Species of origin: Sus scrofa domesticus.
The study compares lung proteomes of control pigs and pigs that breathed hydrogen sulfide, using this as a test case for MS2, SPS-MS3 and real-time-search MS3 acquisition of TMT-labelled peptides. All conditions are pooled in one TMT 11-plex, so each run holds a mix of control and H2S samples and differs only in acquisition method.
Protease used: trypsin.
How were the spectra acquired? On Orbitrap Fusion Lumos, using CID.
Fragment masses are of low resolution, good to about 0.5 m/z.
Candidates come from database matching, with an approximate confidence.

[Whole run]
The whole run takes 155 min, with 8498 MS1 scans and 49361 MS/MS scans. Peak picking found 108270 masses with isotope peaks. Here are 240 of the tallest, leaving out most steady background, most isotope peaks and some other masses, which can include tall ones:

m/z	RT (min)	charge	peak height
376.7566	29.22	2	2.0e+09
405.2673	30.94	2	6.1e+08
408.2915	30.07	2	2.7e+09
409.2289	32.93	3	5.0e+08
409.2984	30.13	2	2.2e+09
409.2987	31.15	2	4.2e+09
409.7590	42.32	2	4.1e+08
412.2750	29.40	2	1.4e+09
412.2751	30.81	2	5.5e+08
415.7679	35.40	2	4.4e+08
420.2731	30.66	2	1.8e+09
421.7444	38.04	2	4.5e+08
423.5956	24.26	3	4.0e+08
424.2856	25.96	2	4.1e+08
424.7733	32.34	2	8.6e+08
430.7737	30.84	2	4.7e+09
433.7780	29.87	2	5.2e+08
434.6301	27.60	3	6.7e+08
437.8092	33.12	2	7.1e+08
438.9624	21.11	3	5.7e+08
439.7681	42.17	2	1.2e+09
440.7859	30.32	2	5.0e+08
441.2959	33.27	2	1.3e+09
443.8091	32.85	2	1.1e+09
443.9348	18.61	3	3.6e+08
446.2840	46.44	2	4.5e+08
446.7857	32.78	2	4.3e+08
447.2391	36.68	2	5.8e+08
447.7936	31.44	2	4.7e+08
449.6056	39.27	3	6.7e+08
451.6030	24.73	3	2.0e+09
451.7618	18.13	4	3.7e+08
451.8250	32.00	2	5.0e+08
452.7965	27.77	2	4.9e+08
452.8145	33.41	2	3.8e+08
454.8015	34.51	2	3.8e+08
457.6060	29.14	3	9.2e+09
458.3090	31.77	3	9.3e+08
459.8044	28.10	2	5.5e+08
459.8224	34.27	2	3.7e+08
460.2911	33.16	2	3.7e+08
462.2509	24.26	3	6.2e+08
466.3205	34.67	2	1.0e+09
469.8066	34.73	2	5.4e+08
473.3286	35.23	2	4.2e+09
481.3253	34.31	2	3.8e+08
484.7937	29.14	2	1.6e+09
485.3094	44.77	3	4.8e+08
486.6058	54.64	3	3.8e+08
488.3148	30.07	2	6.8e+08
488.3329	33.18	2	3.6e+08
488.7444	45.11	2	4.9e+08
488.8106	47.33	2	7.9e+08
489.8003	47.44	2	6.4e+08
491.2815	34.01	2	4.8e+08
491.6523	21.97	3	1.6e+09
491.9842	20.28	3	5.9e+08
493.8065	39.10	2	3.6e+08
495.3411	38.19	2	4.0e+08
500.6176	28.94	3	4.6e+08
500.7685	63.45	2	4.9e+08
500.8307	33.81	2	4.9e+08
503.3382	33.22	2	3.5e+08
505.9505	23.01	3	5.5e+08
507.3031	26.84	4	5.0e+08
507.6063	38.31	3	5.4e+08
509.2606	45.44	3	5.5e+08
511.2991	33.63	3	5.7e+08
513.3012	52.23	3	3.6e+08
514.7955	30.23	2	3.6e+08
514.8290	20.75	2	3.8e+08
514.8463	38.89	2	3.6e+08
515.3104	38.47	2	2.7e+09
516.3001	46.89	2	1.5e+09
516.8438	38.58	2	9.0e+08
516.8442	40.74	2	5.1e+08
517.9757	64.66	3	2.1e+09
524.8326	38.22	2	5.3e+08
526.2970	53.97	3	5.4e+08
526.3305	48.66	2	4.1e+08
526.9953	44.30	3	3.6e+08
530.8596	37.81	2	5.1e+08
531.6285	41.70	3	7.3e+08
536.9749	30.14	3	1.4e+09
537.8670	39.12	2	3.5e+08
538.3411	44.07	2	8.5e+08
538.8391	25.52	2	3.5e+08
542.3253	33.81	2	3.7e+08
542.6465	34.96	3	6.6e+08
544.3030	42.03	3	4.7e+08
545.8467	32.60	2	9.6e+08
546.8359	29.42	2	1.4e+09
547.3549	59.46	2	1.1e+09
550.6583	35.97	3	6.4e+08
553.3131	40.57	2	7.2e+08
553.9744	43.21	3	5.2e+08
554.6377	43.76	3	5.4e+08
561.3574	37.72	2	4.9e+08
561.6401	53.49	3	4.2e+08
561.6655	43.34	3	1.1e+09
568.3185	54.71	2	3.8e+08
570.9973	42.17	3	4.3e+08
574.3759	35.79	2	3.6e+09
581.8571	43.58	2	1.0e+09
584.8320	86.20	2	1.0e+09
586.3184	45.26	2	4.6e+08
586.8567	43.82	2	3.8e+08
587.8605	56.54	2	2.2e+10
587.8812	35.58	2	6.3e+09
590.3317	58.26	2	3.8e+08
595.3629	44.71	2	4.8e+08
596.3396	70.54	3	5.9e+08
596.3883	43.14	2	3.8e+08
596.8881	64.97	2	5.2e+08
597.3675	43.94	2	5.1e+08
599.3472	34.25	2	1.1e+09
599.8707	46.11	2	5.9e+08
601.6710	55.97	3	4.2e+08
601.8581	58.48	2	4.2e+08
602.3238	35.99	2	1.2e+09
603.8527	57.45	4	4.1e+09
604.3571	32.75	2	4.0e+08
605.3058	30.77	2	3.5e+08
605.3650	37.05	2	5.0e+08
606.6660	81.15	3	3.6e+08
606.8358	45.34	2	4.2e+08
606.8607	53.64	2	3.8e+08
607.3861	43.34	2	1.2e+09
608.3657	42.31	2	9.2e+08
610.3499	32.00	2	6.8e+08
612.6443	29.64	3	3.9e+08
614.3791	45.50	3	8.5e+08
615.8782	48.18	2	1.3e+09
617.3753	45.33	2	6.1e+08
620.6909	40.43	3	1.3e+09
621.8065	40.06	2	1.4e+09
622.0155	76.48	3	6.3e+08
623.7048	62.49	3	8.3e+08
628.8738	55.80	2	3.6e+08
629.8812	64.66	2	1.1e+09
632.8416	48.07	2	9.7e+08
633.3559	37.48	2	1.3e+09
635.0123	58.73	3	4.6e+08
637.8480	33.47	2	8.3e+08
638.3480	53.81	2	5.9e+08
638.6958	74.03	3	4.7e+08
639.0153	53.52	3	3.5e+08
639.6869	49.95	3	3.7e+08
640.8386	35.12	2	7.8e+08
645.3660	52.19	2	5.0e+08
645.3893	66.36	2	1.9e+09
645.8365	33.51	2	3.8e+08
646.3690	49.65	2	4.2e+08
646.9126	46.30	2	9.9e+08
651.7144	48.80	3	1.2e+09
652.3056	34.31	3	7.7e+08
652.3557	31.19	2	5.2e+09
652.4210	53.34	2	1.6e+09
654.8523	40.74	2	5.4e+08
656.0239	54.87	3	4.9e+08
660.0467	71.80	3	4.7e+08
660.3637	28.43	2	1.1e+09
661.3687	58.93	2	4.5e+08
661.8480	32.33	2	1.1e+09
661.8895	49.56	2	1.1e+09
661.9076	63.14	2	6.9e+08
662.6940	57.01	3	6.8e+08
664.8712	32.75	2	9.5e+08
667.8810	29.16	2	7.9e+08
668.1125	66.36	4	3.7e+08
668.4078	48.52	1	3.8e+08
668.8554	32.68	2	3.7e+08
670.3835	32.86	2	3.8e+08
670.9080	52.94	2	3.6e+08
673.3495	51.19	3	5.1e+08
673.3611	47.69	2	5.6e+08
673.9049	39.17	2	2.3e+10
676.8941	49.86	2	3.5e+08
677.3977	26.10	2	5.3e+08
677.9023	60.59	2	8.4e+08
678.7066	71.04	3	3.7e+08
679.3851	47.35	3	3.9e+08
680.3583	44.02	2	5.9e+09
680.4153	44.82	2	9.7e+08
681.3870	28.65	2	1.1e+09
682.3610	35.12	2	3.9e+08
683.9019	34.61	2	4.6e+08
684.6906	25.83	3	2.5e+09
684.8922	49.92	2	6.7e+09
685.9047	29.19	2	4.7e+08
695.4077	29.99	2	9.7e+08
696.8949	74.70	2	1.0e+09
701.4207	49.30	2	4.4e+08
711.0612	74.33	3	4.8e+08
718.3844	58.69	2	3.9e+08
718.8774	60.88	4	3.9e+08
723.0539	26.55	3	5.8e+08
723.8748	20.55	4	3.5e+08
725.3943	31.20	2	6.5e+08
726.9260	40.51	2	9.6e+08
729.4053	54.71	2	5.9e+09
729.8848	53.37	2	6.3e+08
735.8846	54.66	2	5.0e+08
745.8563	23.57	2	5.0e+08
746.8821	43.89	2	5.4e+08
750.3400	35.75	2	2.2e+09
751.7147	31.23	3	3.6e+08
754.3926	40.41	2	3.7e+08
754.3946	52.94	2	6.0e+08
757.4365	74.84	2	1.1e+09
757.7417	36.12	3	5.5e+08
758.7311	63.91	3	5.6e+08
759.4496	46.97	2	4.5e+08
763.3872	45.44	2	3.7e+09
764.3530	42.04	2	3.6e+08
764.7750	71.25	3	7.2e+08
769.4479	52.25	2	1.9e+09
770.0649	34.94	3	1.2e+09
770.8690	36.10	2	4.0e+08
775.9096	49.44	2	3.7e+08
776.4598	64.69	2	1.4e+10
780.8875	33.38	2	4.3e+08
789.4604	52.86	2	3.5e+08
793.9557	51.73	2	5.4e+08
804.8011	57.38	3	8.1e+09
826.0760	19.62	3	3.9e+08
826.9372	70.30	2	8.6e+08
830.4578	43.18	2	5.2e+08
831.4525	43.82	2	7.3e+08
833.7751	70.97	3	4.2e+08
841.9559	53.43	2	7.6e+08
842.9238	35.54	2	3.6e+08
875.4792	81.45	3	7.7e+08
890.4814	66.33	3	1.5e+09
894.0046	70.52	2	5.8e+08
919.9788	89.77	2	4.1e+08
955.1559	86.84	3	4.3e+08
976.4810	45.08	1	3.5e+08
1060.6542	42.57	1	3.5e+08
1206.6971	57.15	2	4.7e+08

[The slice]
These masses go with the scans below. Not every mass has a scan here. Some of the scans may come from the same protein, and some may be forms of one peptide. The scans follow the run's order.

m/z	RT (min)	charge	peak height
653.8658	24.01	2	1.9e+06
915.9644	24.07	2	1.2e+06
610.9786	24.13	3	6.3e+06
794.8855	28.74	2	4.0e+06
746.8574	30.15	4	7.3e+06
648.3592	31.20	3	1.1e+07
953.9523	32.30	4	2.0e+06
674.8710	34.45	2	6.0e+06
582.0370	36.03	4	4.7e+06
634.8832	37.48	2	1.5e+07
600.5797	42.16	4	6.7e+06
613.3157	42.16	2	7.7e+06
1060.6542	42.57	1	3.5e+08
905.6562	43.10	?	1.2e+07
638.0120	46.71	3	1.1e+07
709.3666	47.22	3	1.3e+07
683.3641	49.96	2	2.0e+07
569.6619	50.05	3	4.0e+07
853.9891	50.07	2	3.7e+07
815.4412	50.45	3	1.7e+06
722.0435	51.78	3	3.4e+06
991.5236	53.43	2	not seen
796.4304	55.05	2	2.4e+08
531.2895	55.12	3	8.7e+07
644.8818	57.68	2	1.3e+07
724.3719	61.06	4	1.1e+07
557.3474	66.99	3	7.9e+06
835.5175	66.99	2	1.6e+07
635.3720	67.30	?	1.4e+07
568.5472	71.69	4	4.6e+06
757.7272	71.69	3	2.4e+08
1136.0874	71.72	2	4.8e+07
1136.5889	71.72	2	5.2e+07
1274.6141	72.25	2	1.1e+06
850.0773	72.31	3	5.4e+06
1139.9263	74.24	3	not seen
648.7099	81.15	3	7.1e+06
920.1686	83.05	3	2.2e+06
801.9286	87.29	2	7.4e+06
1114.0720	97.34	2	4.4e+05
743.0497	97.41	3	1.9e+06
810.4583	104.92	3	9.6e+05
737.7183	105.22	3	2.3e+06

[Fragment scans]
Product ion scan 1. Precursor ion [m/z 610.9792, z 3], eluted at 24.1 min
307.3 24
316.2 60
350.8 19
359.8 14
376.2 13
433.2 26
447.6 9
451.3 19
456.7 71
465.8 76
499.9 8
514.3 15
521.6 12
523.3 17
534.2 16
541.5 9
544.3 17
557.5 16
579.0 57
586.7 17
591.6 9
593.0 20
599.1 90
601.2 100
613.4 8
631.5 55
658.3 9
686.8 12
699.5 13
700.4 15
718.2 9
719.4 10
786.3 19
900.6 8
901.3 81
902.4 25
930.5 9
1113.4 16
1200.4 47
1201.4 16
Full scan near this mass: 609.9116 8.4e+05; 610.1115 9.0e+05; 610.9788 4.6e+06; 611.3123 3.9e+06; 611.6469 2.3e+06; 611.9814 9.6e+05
ID: [TMT6plex]-GNQEQDPDSPTGK[TMT6plex]
How sure: confident
Other candidates: nothing close
Ions assigned:
316.2 → y4 2+
359.8 → y5 2+
376.2 → y1
433.2 → y2
451.3 → b6 2+
456.7 → y7-H2O 2+
465.8 → y7 2+
499.9 → b7 2+
514.3 → y8-H2O 2+
523.3 → y8 2+
534.2 → y3
557.5 → b8 2+
601.2 → b9 2+
613.4 → y4-H2O
631.5 → y4
658.3 → b4
718.2 → y5
719.4 → b12-H2O 2+
786.3 → b5
901.3 → b6
902.4 → b6 13C
930.5 → y7
1113.4 → b8
1200.4 → b9
1201.4 → b9 13C

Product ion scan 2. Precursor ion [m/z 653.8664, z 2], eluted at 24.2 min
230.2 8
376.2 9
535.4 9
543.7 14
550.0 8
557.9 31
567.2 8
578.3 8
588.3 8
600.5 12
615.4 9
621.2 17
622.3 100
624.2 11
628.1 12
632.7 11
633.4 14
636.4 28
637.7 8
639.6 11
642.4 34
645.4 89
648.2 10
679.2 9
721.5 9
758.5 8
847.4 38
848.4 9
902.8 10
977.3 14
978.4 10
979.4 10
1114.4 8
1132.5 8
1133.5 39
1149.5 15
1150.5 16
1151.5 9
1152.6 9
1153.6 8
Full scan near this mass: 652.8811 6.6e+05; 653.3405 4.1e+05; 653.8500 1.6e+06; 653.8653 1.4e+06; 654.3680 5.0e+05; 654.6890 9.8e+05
ID: [TMT6plex]-VEESEQK[TMT6plex]
How sure: possible
Other candidates: nothing close
Ions assigned:
376.2 → y1
615.4 → y3-H2O
633.4 → y3

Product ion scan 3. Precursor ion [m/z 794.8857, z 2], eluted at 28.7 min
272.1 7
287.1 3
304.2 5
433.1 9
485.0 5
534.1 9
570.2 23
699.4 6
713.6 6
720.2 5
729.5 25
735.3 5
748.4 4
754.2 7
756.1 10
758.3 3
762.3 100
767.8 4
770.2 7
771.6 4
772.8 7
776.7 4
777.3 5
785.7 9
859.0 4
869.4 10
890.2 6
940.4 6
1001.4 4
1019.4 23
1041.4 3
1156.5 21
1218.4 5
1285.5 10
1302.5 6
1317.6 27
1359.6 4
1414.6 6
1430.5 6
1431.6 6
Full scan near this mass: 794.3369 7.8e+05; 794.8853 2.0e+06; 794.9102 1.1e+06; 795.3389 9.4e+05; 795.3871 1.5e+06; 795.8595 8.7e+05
ID: [TMT6plex]-GPADEAVATDEER
How sure: confident
Other candidates: nothing close
Ions assigned:
287.1 → b1
304.2 → y2
433.1 → y3
570.2 → b4
720.2 → y6
770.2 → b6
785.7 → prec-H2O 2+
869.4 → b7
890.2 → y8
940.4 → b8
1001.4 → y9-H2O
1019.4 → y9
1041.4 → b9
1156.5 → b10
1285.5 → b11
1302.5 → y12
1414.6 → b12

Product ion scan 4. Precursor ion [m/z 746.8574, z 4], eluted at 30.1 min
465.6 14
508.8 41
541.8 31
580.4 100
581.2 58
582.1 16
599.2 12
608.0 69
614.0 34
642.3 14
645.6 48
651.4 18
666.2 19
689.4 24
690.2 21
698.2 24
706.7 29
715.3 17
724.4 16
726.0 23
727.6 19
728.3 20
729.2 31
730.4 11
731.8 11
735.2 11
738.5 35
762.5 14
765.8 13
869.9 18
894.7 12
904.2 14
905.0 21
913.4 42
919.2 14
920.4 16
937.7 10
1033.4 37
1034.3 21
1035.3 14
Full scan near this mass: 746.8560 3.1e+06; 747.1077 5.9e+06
ID: [TMT6plex]-EEGEK[TMT6plex]EPHEVDTLNDNQEEER
How sure: confident
Other candidates: nothing close
Ions assigned:
541.8 → b10 3+
614.0 → b12 3+
698.2 → b8 2+
731.8 → y12 2+
762.5 → b9 2+
869.9 → b11 2+
894.7 → b19 3+
913.4 → y15 2+
919.2 → y7
920.4 → b12 2+
937.7 → b20 3+
1033.4 → y8
1034.3 → y8 13C

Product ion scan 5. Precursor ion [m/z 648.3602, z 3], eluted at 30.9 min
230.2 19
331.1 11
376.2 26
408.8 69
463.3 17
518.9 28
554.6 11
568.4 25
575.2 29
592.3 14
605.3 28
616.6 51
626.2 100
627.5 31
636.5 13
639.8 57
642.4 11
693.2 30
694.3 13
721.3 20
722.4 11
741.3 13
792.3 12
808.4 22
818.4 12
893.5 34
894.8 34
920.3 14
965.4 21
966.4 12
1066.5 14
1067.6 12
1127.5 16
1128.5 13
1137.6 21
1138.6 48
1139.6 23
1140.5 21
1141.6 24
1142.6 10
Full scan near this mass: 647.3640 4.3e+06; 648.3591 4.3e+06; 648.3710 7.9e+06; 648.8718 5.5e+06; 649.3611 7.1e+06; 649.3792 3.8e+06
ID: [TMT6plex]-K[TMT6plex]GGDGYVDTESK[TMT6plex]
How sure: confident
Other candidates: nothing close
Ions assigned:
376.2 → y1
408.8 → b4 2+
463.3 → y2
518.9 → b6 2+
568.4 → b7 2+
575.2 → y3-NH3
592.3 → y3
626.2 → b8 2+
642.4 → prec-H2O 3+
693.2 → y4
694.3 → y4 13C
741.3 → b10 2+
808.4 → y5
1127.5 → y8
1128.5 → y8 13C

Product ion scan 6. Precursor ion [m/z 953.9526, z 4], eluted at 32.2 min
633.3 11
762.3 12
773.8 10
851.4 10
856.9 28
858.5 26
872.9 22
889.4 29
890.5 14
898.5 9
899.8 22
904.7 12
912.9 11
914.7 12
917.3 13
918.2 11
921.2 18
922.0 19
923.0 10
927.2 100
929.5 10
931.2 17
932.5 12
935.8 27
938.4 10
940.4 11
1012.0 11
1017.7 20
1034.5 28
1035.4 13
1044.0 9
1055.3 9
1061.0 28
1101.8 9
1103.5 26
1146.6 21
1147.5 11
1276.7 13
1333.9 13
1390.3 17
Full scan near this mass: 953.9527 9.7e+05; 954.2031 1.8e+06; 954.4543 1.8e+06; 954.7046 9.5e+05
ID: [TMT6plex]-SK[TMT6plex]EEDHEESADQDQSYSQNLGSQEQEK[TMT6plex]
How sure: confident
Other candidates: nothing close
Ions assigned:
633.3 → y3
762.3 → y4
858.5 → b11 2+
927.2 → b20 3+
932.5 → b4
1034.5 → y7
1035.4 → y7 13C
1044.0 → b14 2+
1061.0 → b24 3+
1276.7 → b18 2+
1333.9 → b19 2+
1390.3 → b20 2+

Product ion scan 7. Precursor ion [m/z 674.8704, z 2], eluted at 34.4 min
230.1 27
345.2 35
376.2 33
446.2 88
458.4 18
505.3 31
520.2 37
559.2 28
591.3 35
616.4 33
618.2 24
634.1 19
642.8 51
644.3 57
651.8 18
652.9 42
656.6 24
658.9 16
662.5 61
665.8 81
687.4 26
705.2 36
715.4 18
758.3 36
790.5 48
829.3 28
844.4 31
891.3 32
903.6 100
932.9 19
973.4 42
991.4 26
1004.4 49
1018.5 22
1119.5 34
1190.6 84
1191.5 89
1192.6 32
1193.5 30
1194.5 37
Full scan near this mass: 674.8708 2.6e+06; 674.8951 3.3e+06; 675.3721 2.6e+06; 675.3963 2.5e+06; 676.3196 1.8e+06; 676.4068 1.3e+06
ID: [TMT6plex]-DLGEAEEK[TMT6plex]
How sure: confident
Other candidates: nothing close
Ions assigned:
345.2 → b1
376.2 → y1
446.2 → y6 2+
458.4 → b2
505.3 → y2
644.3 → b4
665.8 → prec-H2O 2+
687.4 → y4-H2O or a5
705.2 → y4
715.4 → b5
844.4 → b6
891.3 → y6
973.4 → b7
1004.4 → y7

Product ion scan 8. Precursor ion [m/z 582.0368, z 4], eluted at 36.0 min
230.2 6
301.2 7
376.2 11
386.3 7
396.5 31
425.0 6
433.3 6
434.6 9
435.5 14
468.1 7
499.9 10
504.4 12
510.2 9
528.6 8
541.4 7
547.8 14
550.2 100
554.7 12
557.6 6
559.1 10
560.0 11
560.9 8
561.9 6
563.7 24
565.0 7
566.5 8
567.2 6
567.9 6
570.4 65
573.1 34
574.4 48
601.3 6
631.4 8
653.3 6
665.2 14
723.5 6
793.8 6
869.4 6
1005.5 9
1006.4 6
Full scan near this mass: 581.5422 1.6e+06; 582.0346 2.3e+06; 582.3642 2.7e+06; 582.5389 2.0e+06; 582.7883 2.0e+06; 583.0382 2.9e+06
ID: none found

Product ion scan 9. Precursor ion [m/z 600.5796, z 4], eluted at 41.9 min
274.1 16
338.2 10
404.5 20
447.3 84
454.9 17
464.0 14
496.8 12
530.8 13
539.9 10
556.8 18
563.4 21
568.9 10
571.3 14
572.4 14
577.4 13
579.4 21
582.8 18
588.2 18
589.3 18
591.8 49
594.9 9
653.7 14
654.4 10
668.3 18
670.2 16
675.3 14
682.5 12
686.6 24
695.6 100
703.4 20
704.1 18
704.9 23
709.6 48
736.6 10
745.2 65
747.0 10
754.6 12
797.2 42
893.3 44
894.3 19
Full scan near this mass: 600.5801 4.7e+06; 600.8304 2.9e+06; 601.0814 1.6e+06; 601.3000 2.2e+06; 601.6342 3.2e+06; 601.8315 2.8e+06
ID: [TMT6plex]-VQNVHTGLDLTVPQHQEVR
How sure: confident
Other candidates: nothing close
Ions assigned:
274.1 → y2
404.5 → b5 2+
447.3 → y7 2+
454.9 → b6 2+
496.8 → y8 2+
539.9 → b8 2+
571.3 → b3
653.7 → b10 2+
668.3 → y5
670.2 → b4
695.6 → b11-H2O 2+
709.6 → b17 3+
797.2 → y14 2+
893.3 → y7
894.3 → y7 13C

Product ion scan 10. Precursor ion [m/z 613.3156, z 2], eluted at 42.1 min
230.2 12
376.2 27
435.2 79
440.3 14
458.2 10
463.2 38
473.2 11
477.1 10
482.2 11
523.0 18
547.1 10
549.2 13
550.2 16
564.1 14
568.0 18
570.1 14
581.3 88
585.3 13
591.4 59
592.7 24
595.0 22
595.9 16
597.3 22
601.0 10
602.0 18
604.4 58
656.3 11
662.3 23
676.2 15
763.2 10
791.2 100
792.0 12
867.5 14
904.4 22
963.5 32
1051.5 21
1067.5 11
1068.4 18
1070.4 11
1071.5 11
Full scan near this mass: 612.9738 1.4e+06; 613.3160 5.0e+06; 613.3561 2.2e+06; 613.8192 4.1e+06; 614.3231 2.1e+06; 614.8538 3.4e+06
ID: [TMT6plex]-ETSEDLFR
How sure: confident
Other candidates: nothing close
Ions assigned:
435.2 → y3
547.1 → b3
550.2 → y4
604.4 → prec-H2O 2+
662.3 → y5-NH3
676.2 → b4
791.2 → b5
792.0 → b5 13C
867.5 → y7
904.4 → b6
1051.5 → b7

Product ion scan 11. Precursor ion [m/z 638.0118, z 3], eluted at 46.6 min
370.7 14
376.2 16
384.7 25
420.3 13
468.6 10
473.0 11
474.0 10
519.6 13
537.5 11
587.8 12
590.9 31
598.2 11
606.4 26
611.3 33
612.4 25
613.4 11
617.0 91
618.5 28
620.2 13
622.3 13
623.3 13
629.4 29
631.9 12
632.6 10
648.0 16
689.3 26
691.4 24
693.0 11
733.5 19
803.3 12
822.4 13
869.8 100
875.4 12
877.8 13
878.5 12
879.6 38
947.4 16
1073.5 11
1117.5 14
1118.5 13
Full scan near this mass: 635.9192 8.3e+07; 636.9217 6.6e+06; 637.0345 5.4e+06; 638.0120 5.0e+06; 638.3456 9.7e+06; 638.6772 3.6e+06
ID: [TMT6plex]-VRPGEAPTWASLQDR
How sure: confident
Other candidates: nothing close
Ions assigned:
384.7 → b5 2+
420.3 → b6 2+
519.6 → b8 2+
537.5 → y9 2+
618.5 → y5
622.3 → b4-NH3
648.0 → b10 2+
689.3 → y6
691.4 → b11 2+
822.4 → b6-NH3
869.8 → b14 2+
875.4 → y7
1073.5 → y9

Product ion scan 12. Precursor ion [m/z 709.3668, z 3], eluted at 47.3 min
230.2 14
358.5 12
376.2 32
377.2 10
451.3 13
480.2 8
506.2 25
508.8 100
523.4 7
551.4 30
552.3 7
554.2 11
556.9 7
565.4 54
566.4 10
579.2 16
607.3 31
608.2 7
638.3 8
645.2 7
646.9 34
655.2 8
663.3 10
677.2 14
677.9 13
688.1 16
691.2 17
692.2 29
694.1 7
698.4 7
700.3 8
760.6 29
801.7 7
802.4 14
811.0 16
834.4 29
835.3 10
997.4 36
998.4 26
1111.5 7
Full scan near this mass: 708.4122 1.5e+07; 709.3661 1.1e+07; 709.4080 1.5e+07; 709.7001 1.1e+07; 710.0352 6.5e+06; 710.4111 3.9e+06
ID: [TMT6plex]-SYVHANDIYQVTPAYR
How sure: confident
Other candidates: nothing close
Ions assigned:
358.5 → b4 2+
451.3 → b6 2+
480.2 → b2
506.2 → y4
508.8 → b7 2+
565.4 → b8 2+
579.2 → b3
607.3 → y5
608.2 → y5 13C
646.9 → b9 2+
698.4 → b4-H2O
760.6 → b11 2+
801.7 → b12-H2O 2+
811.0 → b12 2+
834.4 → y7
835.3 → y7 13C
997.4 → y8
1111.5 → b8-H2O

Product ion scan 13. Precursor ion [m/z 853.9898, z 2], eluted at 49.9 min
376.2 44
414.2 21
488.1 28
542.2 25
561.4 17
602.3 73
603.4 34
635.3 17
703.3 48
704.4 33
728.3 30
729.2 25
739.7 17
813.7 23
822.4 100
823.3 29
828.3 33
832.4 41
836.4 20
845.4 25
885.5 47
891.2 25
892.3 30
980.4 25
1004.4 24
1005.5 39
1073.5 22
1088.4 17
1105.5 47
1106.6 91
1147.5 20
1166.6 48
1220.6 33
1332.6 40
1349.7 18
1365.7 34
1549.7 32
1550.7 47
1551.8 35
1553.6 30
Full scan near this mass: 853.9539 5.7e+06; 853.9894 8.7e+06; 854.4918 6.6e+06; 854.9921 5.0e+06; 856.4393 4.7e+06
ID: [TMT6plex]-LAQGEYITPEK[TMT6plex]
How sure: confident
Other candidates: nothing close
Ions assigned:
376.2 → y1
414.2 → b2
542.2 → b3
602.3 → y3
603.4 → y3 13C
703.3 → y4
728.3 → b5
891.2 → b6
1004.4 → b7
1088.4 → b8-NH3
1105.5 → b8
1147.5 → y8-H2O

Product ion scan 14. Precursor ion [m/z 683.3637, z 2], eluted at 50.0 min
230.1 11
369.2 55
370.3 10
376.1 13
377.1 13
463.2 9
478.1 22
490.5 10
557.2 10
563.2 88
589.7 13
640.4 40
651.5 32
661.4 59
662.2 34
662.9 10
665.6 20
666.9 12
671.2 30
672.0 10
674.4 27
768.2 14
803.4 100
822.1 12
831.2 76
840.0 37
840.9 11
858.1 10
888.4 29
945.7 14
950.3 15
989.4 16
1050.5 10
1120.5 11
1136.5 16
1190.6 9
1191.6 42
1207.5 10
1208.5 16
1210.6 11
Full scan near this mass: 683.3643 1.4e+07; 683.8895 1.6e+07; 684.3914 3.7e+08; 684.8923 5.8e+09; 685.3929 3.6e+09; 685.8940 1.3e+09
ID: [TMT6plex]-FTPLDSSVDR
How sure: probable
Other candidates: nothing close
Ions assigned:
377.1 → b1
478.1 → b2
557.2 → b3-H2O
563.2 → y5
674.4 → prec-H2O 2+
803.4 → b5
888.4 → y8
989.4 → y9
1191.6 → b9

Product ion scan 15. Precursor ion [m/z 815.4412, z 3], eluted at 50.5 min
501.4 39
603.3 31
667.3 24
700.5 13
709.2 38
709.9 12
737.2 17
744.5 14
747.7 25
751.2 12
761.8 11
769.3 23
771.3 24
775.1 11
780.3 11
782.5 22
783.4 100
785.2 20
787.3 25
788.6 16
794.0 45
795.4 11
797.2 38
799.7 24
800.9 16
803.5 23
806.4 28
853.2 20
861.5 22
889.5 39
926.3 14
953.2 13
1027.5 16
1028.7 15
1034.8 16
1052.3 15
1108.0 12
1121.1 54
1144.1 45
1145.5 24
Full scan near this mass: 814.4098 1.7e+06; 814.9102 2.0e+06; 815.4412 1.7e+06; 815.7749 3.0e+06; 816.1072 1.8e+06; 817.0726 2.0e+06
ID: [TMT6plex]-DLAK[TMT6plex]DITSDTSGDYQK[TMT6plex]
How sure: confident
Other candidates: nothing close
Ions assigned:
501.4 → a3 or b5 2+
667.3 → y3
700.5 → b9-H2O 2+
709.2 → b9 2+
780.3 → y12 2+
782.5 → y4
803.5 → b11 2+
889.5 → b13 2+
926.3 → y6
1027.5 → y7

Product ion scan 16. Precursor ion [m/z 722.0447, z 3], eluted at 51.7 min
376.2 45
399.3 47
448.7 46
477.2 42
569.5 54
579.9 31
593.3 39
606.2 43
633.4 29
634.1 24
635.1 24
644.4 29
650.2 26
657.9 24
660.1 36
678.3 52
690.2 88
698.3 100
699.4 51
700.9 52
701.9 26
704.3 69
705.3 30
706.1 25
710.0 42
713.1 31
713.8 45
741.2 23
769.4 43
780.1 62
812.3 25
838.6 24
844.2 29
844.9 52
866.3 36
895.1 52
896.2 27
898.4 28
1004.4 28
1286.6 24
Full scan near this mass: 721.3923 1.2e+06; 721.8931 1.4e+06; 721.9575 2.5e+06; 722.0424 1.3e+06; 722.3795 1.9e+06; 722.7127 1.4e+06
ID: [TMT6plex]-EDSVHVLQEEYETK[TMT6plex]
How sure: confident
Other candidates: nothing close
Ions assigned:
376.2 → y1
399.3 → b5 2+
448.7 → b6 2+
477.2 → y2
569.5 → b8 2+
606.2 → y3
634.1 → b9 2+
635.1 → y8 2+
698.3 → b10 2+
769.4 → y4
780.1 → b11 2+
844.2 → b12 2+
895.1 → b13 2+
898.4 → y5

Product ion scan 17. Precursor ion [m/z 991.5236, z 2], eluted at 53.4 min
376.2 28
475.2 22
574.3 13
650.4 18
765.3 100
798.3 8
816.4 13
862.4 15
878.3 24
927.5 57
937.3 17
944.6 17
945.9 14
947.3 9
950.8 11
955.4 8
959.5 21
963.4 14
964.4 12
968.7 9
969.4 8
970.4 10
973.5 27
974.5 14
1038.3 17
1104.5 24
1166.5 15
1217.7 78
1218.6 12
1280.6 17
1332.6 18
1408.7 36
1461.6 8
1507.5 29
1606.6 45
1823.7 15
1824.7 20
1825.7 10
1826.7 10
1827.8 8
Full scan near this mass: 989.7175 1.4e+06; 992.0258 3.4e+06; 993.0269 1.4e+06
ID: [TMT6plex]-GSFEDLC[Carbamidomethyl]QNQVVK[TMT6plex]
How sure: confident
Other candidates: nothing close
Ions assigned:
376.2 → y1
475.2 → y2
574.3 → y3
650.4 → b4
765.3 → b5
798.3 → y5-H2O
816.4 → y5
878.3 → b6
927.5 → y6-NH3
944.6 → y6
1038.3 → b7
1104.5 → y7
1166.5 → b8
1217.7 → y8
1218.6 → y8 13C
1280.6 → b9
1332.6 → y9
1408.7 → b10
1461.6 → y10
1507.5 → b11
1606.6 → b12

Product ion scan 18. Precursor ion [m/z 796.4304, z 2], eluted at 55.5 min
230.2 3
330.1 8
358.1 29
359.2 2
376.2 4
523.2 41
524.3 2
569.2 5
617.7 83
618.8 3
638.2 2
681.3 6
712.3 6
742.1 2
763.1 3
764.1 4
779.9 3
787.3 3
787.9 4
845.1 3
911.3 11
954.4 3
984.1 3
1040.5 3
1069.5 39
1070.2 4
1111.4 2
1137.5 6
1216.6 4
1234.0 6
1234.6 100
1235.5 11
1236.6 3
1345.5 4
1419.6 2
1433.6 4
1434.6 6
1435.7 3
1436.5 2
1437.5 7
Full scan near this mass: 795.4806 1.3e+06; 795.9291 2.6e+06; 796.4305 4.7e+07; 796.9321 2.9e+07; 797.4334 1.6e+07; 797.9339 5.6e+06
ID: [TMT6plex]-QPPELC[Carbamidomethyl]DFK[TMT6plex]
How sure: confident
Other candidates: nothing close
Ions assigned:
330.1 → a1
358.1 → b1
376.2 → y1
523.2 → y2
569.2 → y7 2+
617.7 → y8 2+
638.2 → y3
681.3 → b4
911.3 → y5
954.4 → b6
1040.5 → y6
1069.5 → b7
1137.5 → y7
1234.6 → y8
1235.5 → y8 13C

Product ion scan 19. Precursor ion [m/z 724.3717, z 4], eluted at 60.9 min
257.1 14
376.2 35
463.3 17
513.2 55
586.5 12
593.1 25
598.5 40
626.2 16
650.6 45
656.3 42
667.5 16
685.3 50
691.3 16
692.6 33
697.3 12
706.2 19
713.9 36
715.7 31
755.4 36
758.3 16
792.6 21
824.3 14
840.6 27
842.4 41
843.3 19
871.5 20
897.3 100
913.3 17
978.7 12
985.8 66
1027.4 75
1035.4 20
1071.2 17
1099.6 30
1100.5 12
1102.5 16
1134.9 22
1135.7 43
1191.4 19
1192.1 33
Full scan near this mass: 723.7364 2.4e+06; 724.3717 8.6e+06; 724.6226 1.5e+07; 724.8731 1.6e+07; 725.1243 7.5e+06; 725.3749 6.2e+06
ID: [TMT6plex]-GGPGSAVSPYPTFNPSSDVEALHK[TMT6plex] and a sodium ion in place of a proton (+21.982 Da), position not fixed by the fragments
How sure: possible
Other candidates: nothing close
Ions assigned:
257.1 → y2 2+
376.2 → y1
463.3 → y6 2+
513.2 → y2
598.5 → y14 3+
650.6 → b12 2+
656.3 → b6
667.5 → y10 2+
685.3 → y16 3+
697.3 → y4
713.9 → y17 3+
755.4 → b7
824.3 → b8-H2O
842.4 → b8
843.3 → b8 13C
897.3 → y14 2+
978.7 → y15 2+
985.8 → b18 2+
1027.4 → y16 2+
1035.4 → b19 2+
1099.6 → b20 2+
1102.5 → b10
1134.9 → b21 2+
1191.4 → b22 2+

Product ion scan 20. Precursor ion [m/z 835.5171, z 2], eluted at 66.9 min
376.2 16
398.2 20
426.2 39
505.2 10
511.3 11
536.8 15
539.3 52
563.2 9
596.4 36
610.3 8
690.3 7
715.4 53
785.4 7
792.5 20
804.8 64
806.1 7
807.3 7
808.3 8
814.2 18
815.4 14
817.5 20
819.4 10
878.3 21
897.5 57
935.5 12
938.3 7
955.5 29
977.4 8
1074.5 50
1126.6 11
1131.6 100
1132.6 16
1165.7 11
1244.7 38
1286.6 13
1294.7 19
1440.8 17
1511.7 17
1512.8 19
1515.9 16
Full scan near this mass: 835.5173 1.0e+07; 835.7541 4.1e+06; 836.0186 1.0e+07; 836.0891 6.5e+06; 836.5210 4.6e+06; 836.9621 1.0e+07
ID: [TMT6plex]-PVIGPVYPLEK[TMT6plex]
How sure: confident
Other candidates: nothing close
Ions assigned:
376.2 → y1
398.2 → a2
426.2 → b2
505.2 → y2
511.3 → a3
539.3 → b3
596.4 → b4
715.4 → y4
792.5 → b6
955.5 → b7
977.4 → y6
1074.5 → y7
1131.6 → y8
1132.6 → y8 13C
1165.7 → b9
1244.7 → y9
1294.7 → b10

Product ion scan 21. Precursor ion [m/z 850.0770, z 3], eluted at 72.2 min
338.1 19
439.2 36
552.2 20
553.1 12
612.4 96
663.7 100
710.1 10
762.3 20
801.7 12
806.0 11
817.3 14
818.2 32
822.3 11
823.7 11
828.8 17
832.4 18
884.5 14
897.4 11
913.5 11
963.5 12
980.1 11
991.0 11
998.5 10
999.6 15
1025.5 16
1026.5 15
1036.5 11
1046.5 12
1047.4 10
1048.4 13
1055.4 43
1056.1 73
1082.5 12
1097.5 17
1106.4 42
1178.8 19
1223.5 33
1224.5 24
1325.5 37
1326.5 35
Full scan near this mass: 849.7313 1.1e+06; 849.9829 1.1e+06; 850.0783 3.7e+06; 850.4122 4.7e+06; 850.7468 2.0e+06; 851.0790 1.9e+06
ID: [TMT6plex]-VAFYWEGNEPEDTTQITYR
How sure: probable
Other candidates: nothing close
Ions assigned:
338.1 → y2
439.2 → y3
552.2 → y4
612.4 → y10 2+
663.7 → b9 2+
762.3 → y13 2+
884.5 → b13 2+
1025.5 → b6
1046.5 → b16-H2O 2+
1055.4 → b16 2+
1082.5 → b7
1106.4 → b17 2+
1223.5 → y10
1224.5 → y10 13C
1325.5 → b9
1326.5 → b9 13C

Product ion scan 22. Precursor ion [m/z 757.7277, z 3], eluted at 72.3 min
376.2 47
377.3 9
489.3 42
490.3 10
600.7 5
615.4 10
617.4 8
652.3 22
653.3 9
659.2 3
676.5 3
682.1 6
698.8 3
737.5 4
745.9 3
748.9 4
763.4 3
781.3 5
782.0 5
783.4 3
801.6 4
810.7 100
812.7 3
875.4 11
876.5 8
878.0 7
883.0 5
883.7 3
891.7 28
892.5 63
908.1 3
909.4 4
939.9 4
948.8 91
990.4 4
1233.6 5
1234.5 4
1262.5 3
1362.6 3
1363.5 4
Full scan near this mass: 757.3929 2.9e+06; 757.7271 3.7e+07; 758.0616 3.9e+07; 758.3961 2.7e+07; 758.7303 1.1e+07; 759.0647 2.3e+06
ID: [TMT6plex]-QAWFIDNEEQEYIK[TMT6plex]
How sure: confident
Other candidates: nothing close
Ions assigned:
376.2 → y1
377.3 → y1 13C
489.3 → y2
490.3 → y2 13C
615.4 → b3
617.4 → b8 2+
652.3 → y3
653.3 → y3 13C
698.8 → y9 2+
745.9 → b10 2+
763.4 → y4-H2O
781.3 → y4
810.7 → b11 2+
875.4 → b5
883.0 → b12-H2O 2+
891.7 → b12 2+
909.4 → y5
948.8 → b13 2+
990.4 → b6
1233.6 → b8
1234.5 → b8 13C
1362.6 → b9

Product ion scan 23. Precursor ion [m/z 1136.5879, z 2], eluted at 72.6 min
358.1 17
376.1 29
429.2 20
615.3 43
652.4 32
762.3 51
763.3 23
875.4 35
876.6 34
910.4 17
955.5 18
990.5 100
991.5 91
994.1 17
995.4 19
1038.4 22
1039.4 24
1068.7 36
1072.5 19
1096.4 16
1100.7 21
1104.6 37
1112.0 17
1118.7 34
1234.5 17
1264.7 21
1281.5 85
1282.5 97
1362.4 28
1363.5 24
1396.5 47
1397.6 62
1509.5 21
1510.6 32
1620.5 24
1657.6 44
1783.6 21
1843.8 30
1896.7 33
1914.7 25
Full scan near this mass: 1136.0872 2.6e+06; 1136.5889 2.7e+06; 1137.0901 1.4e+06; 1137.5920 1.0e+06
Compared with scan 22, the neutral mass is about 1.00 Da heavier. The peaks in common include scan 22's b3, b5, b6, b9, y1 and y3.
ID: [TMT6plex]-QAWFIDNEEQ[Deamidated]EYIK[TMT6plex]
How sure: possible
Other candidates: [TMT6plex]-QAWFIDNEEQEYIK[TMT6plex] at M+1 (unlikely); [TMT6plex]-QAWFIDN[Deamidated]EEQEYIK[TMT6plex] (unlikely)
Either deamidation, or the instrument picked a heavier isotope.
Ions assigned (top candidate):
358.1 → b1
376.1 → y1
429.2 → b2
615.3 → b3
652.4 → y3
762.3 → b4
763.3 → b4 13C
875.4 → b5
910.4 → y5
990.5 → b6
1039.4 → y6
1104.6 → b7
1282.5 → y8
1362.4 → b9
1363.5 → b9 13C
1397.6 → y9
1510.6 → y10
1620.5 → b11
1657.6 → y11
1783.6 → b12
1843.8 → y12
1896.7 → b13
1914.7 → y13

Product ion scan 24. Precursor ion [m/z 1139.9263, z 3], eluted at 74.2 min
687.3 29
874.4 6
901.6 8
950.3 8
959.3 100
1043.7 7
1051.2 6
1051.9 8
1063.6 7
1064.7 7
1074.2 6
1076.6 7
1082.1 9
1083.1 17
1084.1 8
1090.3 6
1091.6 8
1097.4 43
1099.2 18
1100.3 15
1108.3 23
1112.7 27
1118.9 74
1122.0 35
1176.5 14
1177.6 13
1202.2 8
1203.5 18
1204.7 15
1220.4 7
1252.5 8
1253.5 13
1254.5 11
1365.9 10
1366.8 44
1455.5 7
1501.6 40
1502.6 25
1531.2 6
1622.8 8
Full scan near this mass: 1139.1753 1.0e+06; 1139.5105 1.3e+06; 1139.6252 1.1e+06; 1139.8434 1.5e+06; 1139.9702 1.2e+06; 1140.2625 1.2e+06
ID: [TMT6plex]-QC[Carbamidomethyl]VGTVTLDQIK[TMT6plex]DPLDITC[Carbamidomethyl]N[Deamidated]EVQGVR
How sure: probable
Other candidates: nothing close
Ions assigned:
687.3 → y6
874.4 → b6
901.6 → b12 2+
950.3 → b13-H2O 2+ or b13-NH3 2+
959.3 → b13 2+
1063.6 → y9
1099.2 → y17-H2O 2+
1108.3 → y17 2+
1112.7 → b16-H2O 2+
1122.0 → b16 2+
1176.5 → y10
1203.5 → b9
1365.9 → b20 2+
1501.6 → y13
1502.6 → y13 13C
1531.2 → y25 2+
1622.8 → b25 2+

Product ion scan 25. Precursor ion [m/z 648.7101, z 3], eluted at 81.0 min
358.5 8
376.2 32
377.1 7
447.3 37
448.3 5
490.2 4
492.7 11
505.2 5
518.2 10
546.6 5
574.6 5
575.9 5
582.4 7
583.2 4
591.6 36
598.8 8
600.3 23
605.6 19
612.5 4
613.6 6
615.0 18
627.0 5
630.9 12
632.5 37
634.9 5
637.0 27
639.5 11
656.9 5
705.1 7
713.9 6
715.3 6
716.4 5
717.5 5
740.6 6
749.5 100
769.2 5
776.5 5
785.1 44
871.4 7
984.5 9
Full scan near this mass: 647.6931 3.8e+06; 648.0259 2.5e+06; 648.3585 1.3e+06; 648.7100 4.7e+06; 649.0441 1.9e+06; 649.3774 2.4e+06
ID: [TMT6plex]-N[Deamidated]NLGELINTLNAAK[TMT6plex]
How sure: possible
Other candidates: [TMT6plex]-NN[Deamidated]LGELINTLNAAK[TMT6plex] (unlikely)
Localization is not certain.
Ions assigned (top candidate):
376.2 → y1
377.1 → y1 13C
447.3 → y2
448.3 → y2 13C
492.7 → b7 2+
518.2 → y3
591.6 → b9-H2O 2+
600.3 → b9 2+
656.9 → b10 2+
713.9 → b11 2+
749.5 → b12 2+
785.1 → b13 2+
871.4 → b6
984.5 → b7

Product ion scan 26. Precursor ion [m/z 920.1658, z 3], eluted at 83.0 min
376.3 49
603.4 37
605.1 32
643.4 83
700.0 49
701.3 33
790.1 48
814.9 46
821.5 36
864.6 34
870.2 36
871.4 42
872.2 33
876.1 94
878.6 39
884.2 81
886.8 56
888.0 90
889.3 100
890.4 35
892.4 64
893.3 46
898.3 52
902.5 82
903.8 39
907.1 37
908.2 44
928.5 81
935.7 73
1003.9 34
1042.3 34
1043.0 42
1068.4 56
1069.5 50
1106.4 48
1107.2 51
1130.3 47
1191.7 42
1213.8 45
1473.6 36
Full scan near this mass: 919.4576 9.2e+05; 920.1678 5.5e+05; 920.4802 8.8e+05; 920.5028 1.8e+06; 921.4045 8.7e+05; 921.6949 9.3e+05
ID: [Acetyl]-M[Oxidation]DELQDVQLTEIK[TMT6plex]PLLNDK[TMT6plex]
How sure: confident
Other candidates: nothing close
Ions assigned:
376.3 → y1
605.1 → y3
700.0 → y8 2+
790.1 → b6
814.9 → y10 2+
871.4 → y11 2+
889.3 → b7
890.4 → b7 13C
928.5 → y6
935.7 → y12 2+
1043.0 → y14 2+
1106.4 → y15 2+
1130.3 → b9
1473.6 → b12

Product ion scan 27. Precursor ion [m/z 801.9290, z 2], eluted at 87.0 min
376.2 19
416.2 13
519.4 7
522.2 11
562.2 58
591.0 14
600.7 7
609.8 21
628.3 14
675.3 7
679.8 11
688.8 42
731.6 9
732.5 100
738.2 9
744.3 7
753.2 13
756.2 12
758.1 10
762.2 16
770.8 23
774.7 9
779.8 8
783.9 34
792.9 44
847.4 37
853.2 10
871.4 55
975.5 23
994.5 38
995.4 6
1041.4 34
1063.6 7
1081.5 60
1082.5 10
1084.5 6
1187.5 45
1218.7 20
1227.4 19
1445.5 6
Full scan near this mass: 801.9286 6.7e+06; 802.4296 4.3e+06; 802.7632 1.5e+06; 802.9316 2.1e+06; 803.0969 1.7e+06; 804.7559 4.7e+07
ID: [TMT6plex]-WPDLLTEMVNR
How sure: unlikely
Other candidates: nothing close
Ions assigned:
416.2 → b1
519.4 → y4
628.3 → b3
792.9 → prec-H2O 2+
975.5 → y8
1084.5 → b7
1187.5 → y10

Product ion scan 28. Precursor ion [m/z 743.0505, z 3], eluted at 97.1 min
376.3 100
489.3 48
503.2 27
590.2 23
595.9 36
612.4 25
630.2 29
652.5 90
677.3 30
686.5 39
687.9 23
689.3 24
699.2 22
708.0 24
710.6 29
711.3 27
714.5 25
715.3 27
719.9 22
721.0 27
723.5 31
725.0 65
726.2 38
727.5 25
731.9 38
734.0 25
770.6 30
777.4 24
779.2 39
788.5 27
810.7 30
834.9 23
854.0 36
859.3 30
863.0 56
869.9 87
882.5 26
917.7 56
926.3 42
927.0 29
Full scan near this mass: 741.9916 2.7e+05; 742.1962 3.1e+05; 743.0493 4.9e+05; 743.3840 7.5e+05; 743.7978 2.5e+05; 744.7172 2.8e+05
ID: [Acetyl]-AM[Oxidation]ELSDANLQTLTEYLK[TMT6plex]
How sure: confident
Other candidates: nothing close
Ions assigned:
376.3 → y1
489.3 → y2
503.2 → b4
590.2 → b5
652.5 → y3
788.5 → b14 2+
863.0 → y13 2+
869.9 → b15 2+
882.5 → y5
926.3 → b16 2+

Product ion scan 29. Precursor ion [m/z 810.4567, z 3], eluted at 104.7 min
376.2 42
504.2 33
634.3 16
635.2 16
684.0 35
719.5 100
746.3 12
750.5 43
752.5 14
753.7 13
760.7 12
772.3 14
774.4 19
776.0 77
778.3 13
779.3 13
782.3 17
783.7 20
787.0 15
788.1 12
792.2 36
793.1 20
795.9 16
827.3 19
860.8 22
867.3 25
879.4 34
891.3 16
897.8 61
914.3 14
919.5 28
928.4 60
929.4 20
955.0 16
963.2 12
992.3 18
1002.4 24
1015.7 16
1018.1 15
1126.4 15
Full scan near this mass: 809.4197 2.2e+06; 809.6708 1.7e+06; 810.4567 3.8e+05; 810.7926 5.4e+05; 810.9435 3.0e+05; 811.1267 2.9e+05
ID: [TMT6plex]-EEIILTPIEVAIEDMQK[TMT6plex]
How sure: confident
Other candidates: nothing close
Ions assigned:
376.2 → y1
504.2 → y2
634.3 → b9 2+
635.2 → y3
684.0 → b10 2+
719.5 → b11 2+
776.0 → b12 2+
827.3 → b5
879.4 → y5
897.8 → b14 2+
928.4 → b6
929.4 → b6 13C
992.3 → y6

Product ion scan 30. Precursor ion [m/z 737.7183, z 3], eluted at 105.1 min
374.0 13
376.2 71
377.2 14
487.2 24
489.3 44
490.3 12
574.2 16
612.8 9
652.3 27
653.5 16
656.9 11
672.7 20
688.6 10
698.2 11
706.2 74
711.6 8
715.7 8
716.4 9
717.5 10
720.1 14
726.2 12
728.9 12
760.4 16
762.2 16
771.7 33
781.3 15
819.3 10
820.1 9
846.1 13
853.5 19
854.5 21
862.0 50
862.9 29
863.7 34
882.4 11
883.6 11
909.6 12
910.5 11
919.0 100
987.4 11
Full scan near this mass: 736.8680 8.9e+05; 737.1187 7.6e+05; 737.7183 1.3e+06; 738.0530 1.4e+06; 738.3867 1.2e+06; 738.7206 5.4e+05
Relative to scan 28, this peptide measures about 16.00 Da lighter. Recurring here: scan 28's y1, y2, y3 and y5. Shifted by that mass, divided by the ion's charge: scan 28's b4 to 487.2, b5 to 574.2, b15 2+ to 862.0.
ID: [Acetyl]-AMELSDANLQTLTEYLK[TMT6plex]
How sure: confident
Other candidates: nothing close
Ions assigned:
374.0 → b3
376.2 → y1
377.2 → y1 13C
487.2 → b4
489.3 → y2
490.3 → y2 13C
574.2 → b5
612.8 → y8 2+
652.3 → y3
715.7 → b13 2+
760.4 → b7
762.2 → y11 2+
781.3 → y4
819.3 → y12 2+
862.0 → b15 2+
882.4 → y5
987.4 → b9

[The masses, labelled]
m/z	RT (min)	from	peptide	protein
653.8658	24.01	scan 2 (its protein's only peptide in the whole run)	[TMT6plex]-VEESEQK[TMT6plex] (uncertain)	DIAPH2, if the peptide is right (rests on one peptide)
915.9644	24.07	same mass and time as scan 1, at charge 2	[TMT6plex]-GNQEQDPDSPTGK[TMT6plex]	SPARCL1
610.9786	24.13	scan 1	[TMT6plex]-GNQEQDPDSPTGK[TMT6plex]	SPARCL1
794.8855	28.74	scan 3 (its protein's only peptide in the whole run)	[TMT6plex]-GPADEAVATDEER	UDENN domain-containing protein (A0A8D0W029) (rests on one peptide)
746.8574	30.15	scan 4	[TMT6plex]-EEGEK[TMT6plex]EPHEVDTLNDNQEEER	SPARCL1
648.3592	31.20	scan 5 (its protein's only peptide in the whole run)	[TMT6plex]-K[TMT6plex]GGDGYVDTESK[TMT6plex]	SELENOW (rests on one peptide)
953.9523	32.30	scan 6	[TMT6plex]-SK[TMT6plex]EEDHEESADQDQSYSQNLGSQEQEK[TMT6plex]	a variant or close relative of SPARCL1
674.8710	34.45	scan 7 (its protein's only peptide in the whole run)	[TMT6plex]-DLGEAEEK[TMT6plex]	SCFD2 (rests on one peptide)
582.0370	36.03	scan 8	no label	-
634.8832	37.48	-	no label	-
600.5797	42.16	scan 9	[TMT6plex]-VQNVHTGLDLTVPQHQEVR	HS1BP3
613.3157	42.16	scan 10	[TMT6plex]-ETSEDLFR	HS1BP3
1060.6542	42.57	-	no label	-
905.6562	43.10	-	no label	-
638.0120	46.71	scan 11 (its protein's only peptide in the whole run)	[TMT6plex]-VRPGEAPTWASLQDR	Ig-like domain-containing protein (A0A8D1HCX0) (rests on one peptide)
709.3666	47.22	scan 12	[TMT6plex]-SYVHANDIYQVTPAYR	TINAGL1
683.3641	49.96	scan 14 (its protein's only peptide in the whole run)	[TMT6plex]-FTPLDSSVDR	NOSIP (rests on one peptide)
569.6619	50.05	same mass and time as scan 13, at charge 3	[TMT6plex]-LAQGEYITPEK[TMT6plex]	ACSL5
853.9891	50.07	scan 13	[TMT6plex]-LAQGEYITPEK[TMT6plex]	ACSL5
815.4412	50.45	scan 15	[TMT6plex]-DLAK[TMT6plex]DITSDTSGDYQK[TMT6plex]	ANXA1
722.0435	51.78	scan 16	[TMT6plex]-EDSVHVLQEEYETK[TMT6plex]	GOLGA4
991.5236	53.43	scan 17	[TMT6plex]-GSFEDLC[Carbamidomethyl]QNQVVK[TMT6plex]	ACSL5
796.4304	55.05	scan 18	[TMT6plex]-QPPELC[Carbamidomethyl]DFK[TMT6plex]	NPG2 (or a close relative)
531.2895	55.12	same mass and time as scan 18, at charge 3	[TMT6plex]-QPPELC[Carbamidomethyl]DFK[TMT6plex]	NPG2 (or a close relative)
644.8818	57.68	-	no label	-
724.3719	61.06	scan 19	[TMT6plex]-GGPGSAVSPYPTFNPSSDVEALHK[TMT6plex] plus a sodium ion in place of a proton (+21.982 Da), site not determined (only a guess)	a variant or close relative of ANXA1, if the peptide is right
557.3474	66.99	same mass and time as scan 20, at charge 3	[TMT6plex]-PVIGPVYPLEK[TMT6plex]	CRYZ
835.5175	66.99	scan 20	[TMT6plex]-PVIGPVYPLEK[TMT6plex]	CRYZ
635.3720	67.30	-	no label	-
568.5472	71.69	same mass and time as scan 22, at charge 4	[TMT6plex]-QAWFIDNEEQEYIK[TMT6plex]	ANXA1
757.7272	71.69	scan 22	[TMT6plex]-QAWFIDNEEQEYIK[TMT6plex]	ANXA1
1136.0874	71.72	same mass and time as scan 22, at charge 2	[TMT6plex]-QAWFIDNEEQEYIK[TMT6plex]	ANXA1
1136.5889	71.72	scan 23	[TMT6plex]-QAWFIDNEEQ[Deamidated]EYIK[TMT6plex] (uncertain)	ANXA1
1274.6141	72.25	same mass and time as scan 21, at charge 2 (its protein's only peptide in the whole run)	[TMT6plex]-VAFYWEGNEPEDTTQITYR	ACSS2 (rests on one peptide)
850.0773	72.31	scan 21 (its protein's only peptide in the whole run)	[TMT6plex]-VAFYWEGNEPEDTTQITYR	ACSS2 (rests on one peptide)
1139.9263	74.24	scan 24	[TMT6plex]-QC[Carbamidomethyl]VGTVTLDQIK[TMT6plex]DPLDITC[Carbamidomethyl]N[Deamidated]EVQGVR	NPG2 (or a close relative)
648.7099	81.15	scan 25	[TMT6plex]-N[Deamidated]NLGELINTLNAAK[TMT6plex] (site uncertain)	TPI1
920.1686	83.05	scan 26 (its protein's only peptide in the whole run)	[Acetyl]-M[Oxidation]DELQDVQLTEIK[TMT6plex]PLLNDK[TMT6plex]	NDRG3 (rests on one peptide)
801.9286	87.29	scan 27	[TMT6plex]-WPDLLTEMVNR (only a guess)	Exportin-2 (A0A8D0JV84), if the peptide is right
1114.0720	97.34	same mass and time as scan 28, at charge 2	[Acetyl]-AM[Oxidation]ELSDANLQTLTEYLK[TMT6plex]	Exportin-2 (A0A8D0JV84)
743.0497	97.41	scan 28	[Acetyl]-AM[Oxidation]ELSDANLQTLTEYLK[TMT6plex]	Exportin-2 (A0A8D0JV84)
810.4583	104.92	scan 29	[TMT6plex]-EEIILTPIEVAIEDMQK[TMT6plex]	Dedicator of cytokinesis 7 (A0A8D1MXY9)
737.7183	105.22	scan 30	[Acetyl]-AMELSDANLQTLTEYLK[TMT6plex]	Exportin-2 (A0A8D0JV84)

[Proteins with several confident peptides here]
- Scans 1, 4 and 6: 3 peptides of SPARC like 1 (SPARCL1, A0A4X1U4N7) or of its close relatives.
- Scans 9 and 10: 2 peptides of HCLS1-binding protein 3 (HS1BP3, A0A8D0ZG00). These scans cover residues 34-52 and 325-332 of its 421 residues.
- Scans 13 and 17: 2 peptides of Long-chain-fatty-acid--CoA ligase (ACSL5, A0A8D1ET86). These scans cover residues 590-600 and 647-659 of its 726 residues.
- Scans 15, 22 and 23: 2 peptides of Annexin A1 (ANXA1, P19619). These scans cover residues 10-23 and 163-178 of its 346 residues. Scan 19 may belong here too.
- Scans 18 and 24: 2 peptides of Protegrin-2 (NPG2, P32195). These scans cover residues 91-99 and 106-131 of its 147 residues. Each could also come from a close relative.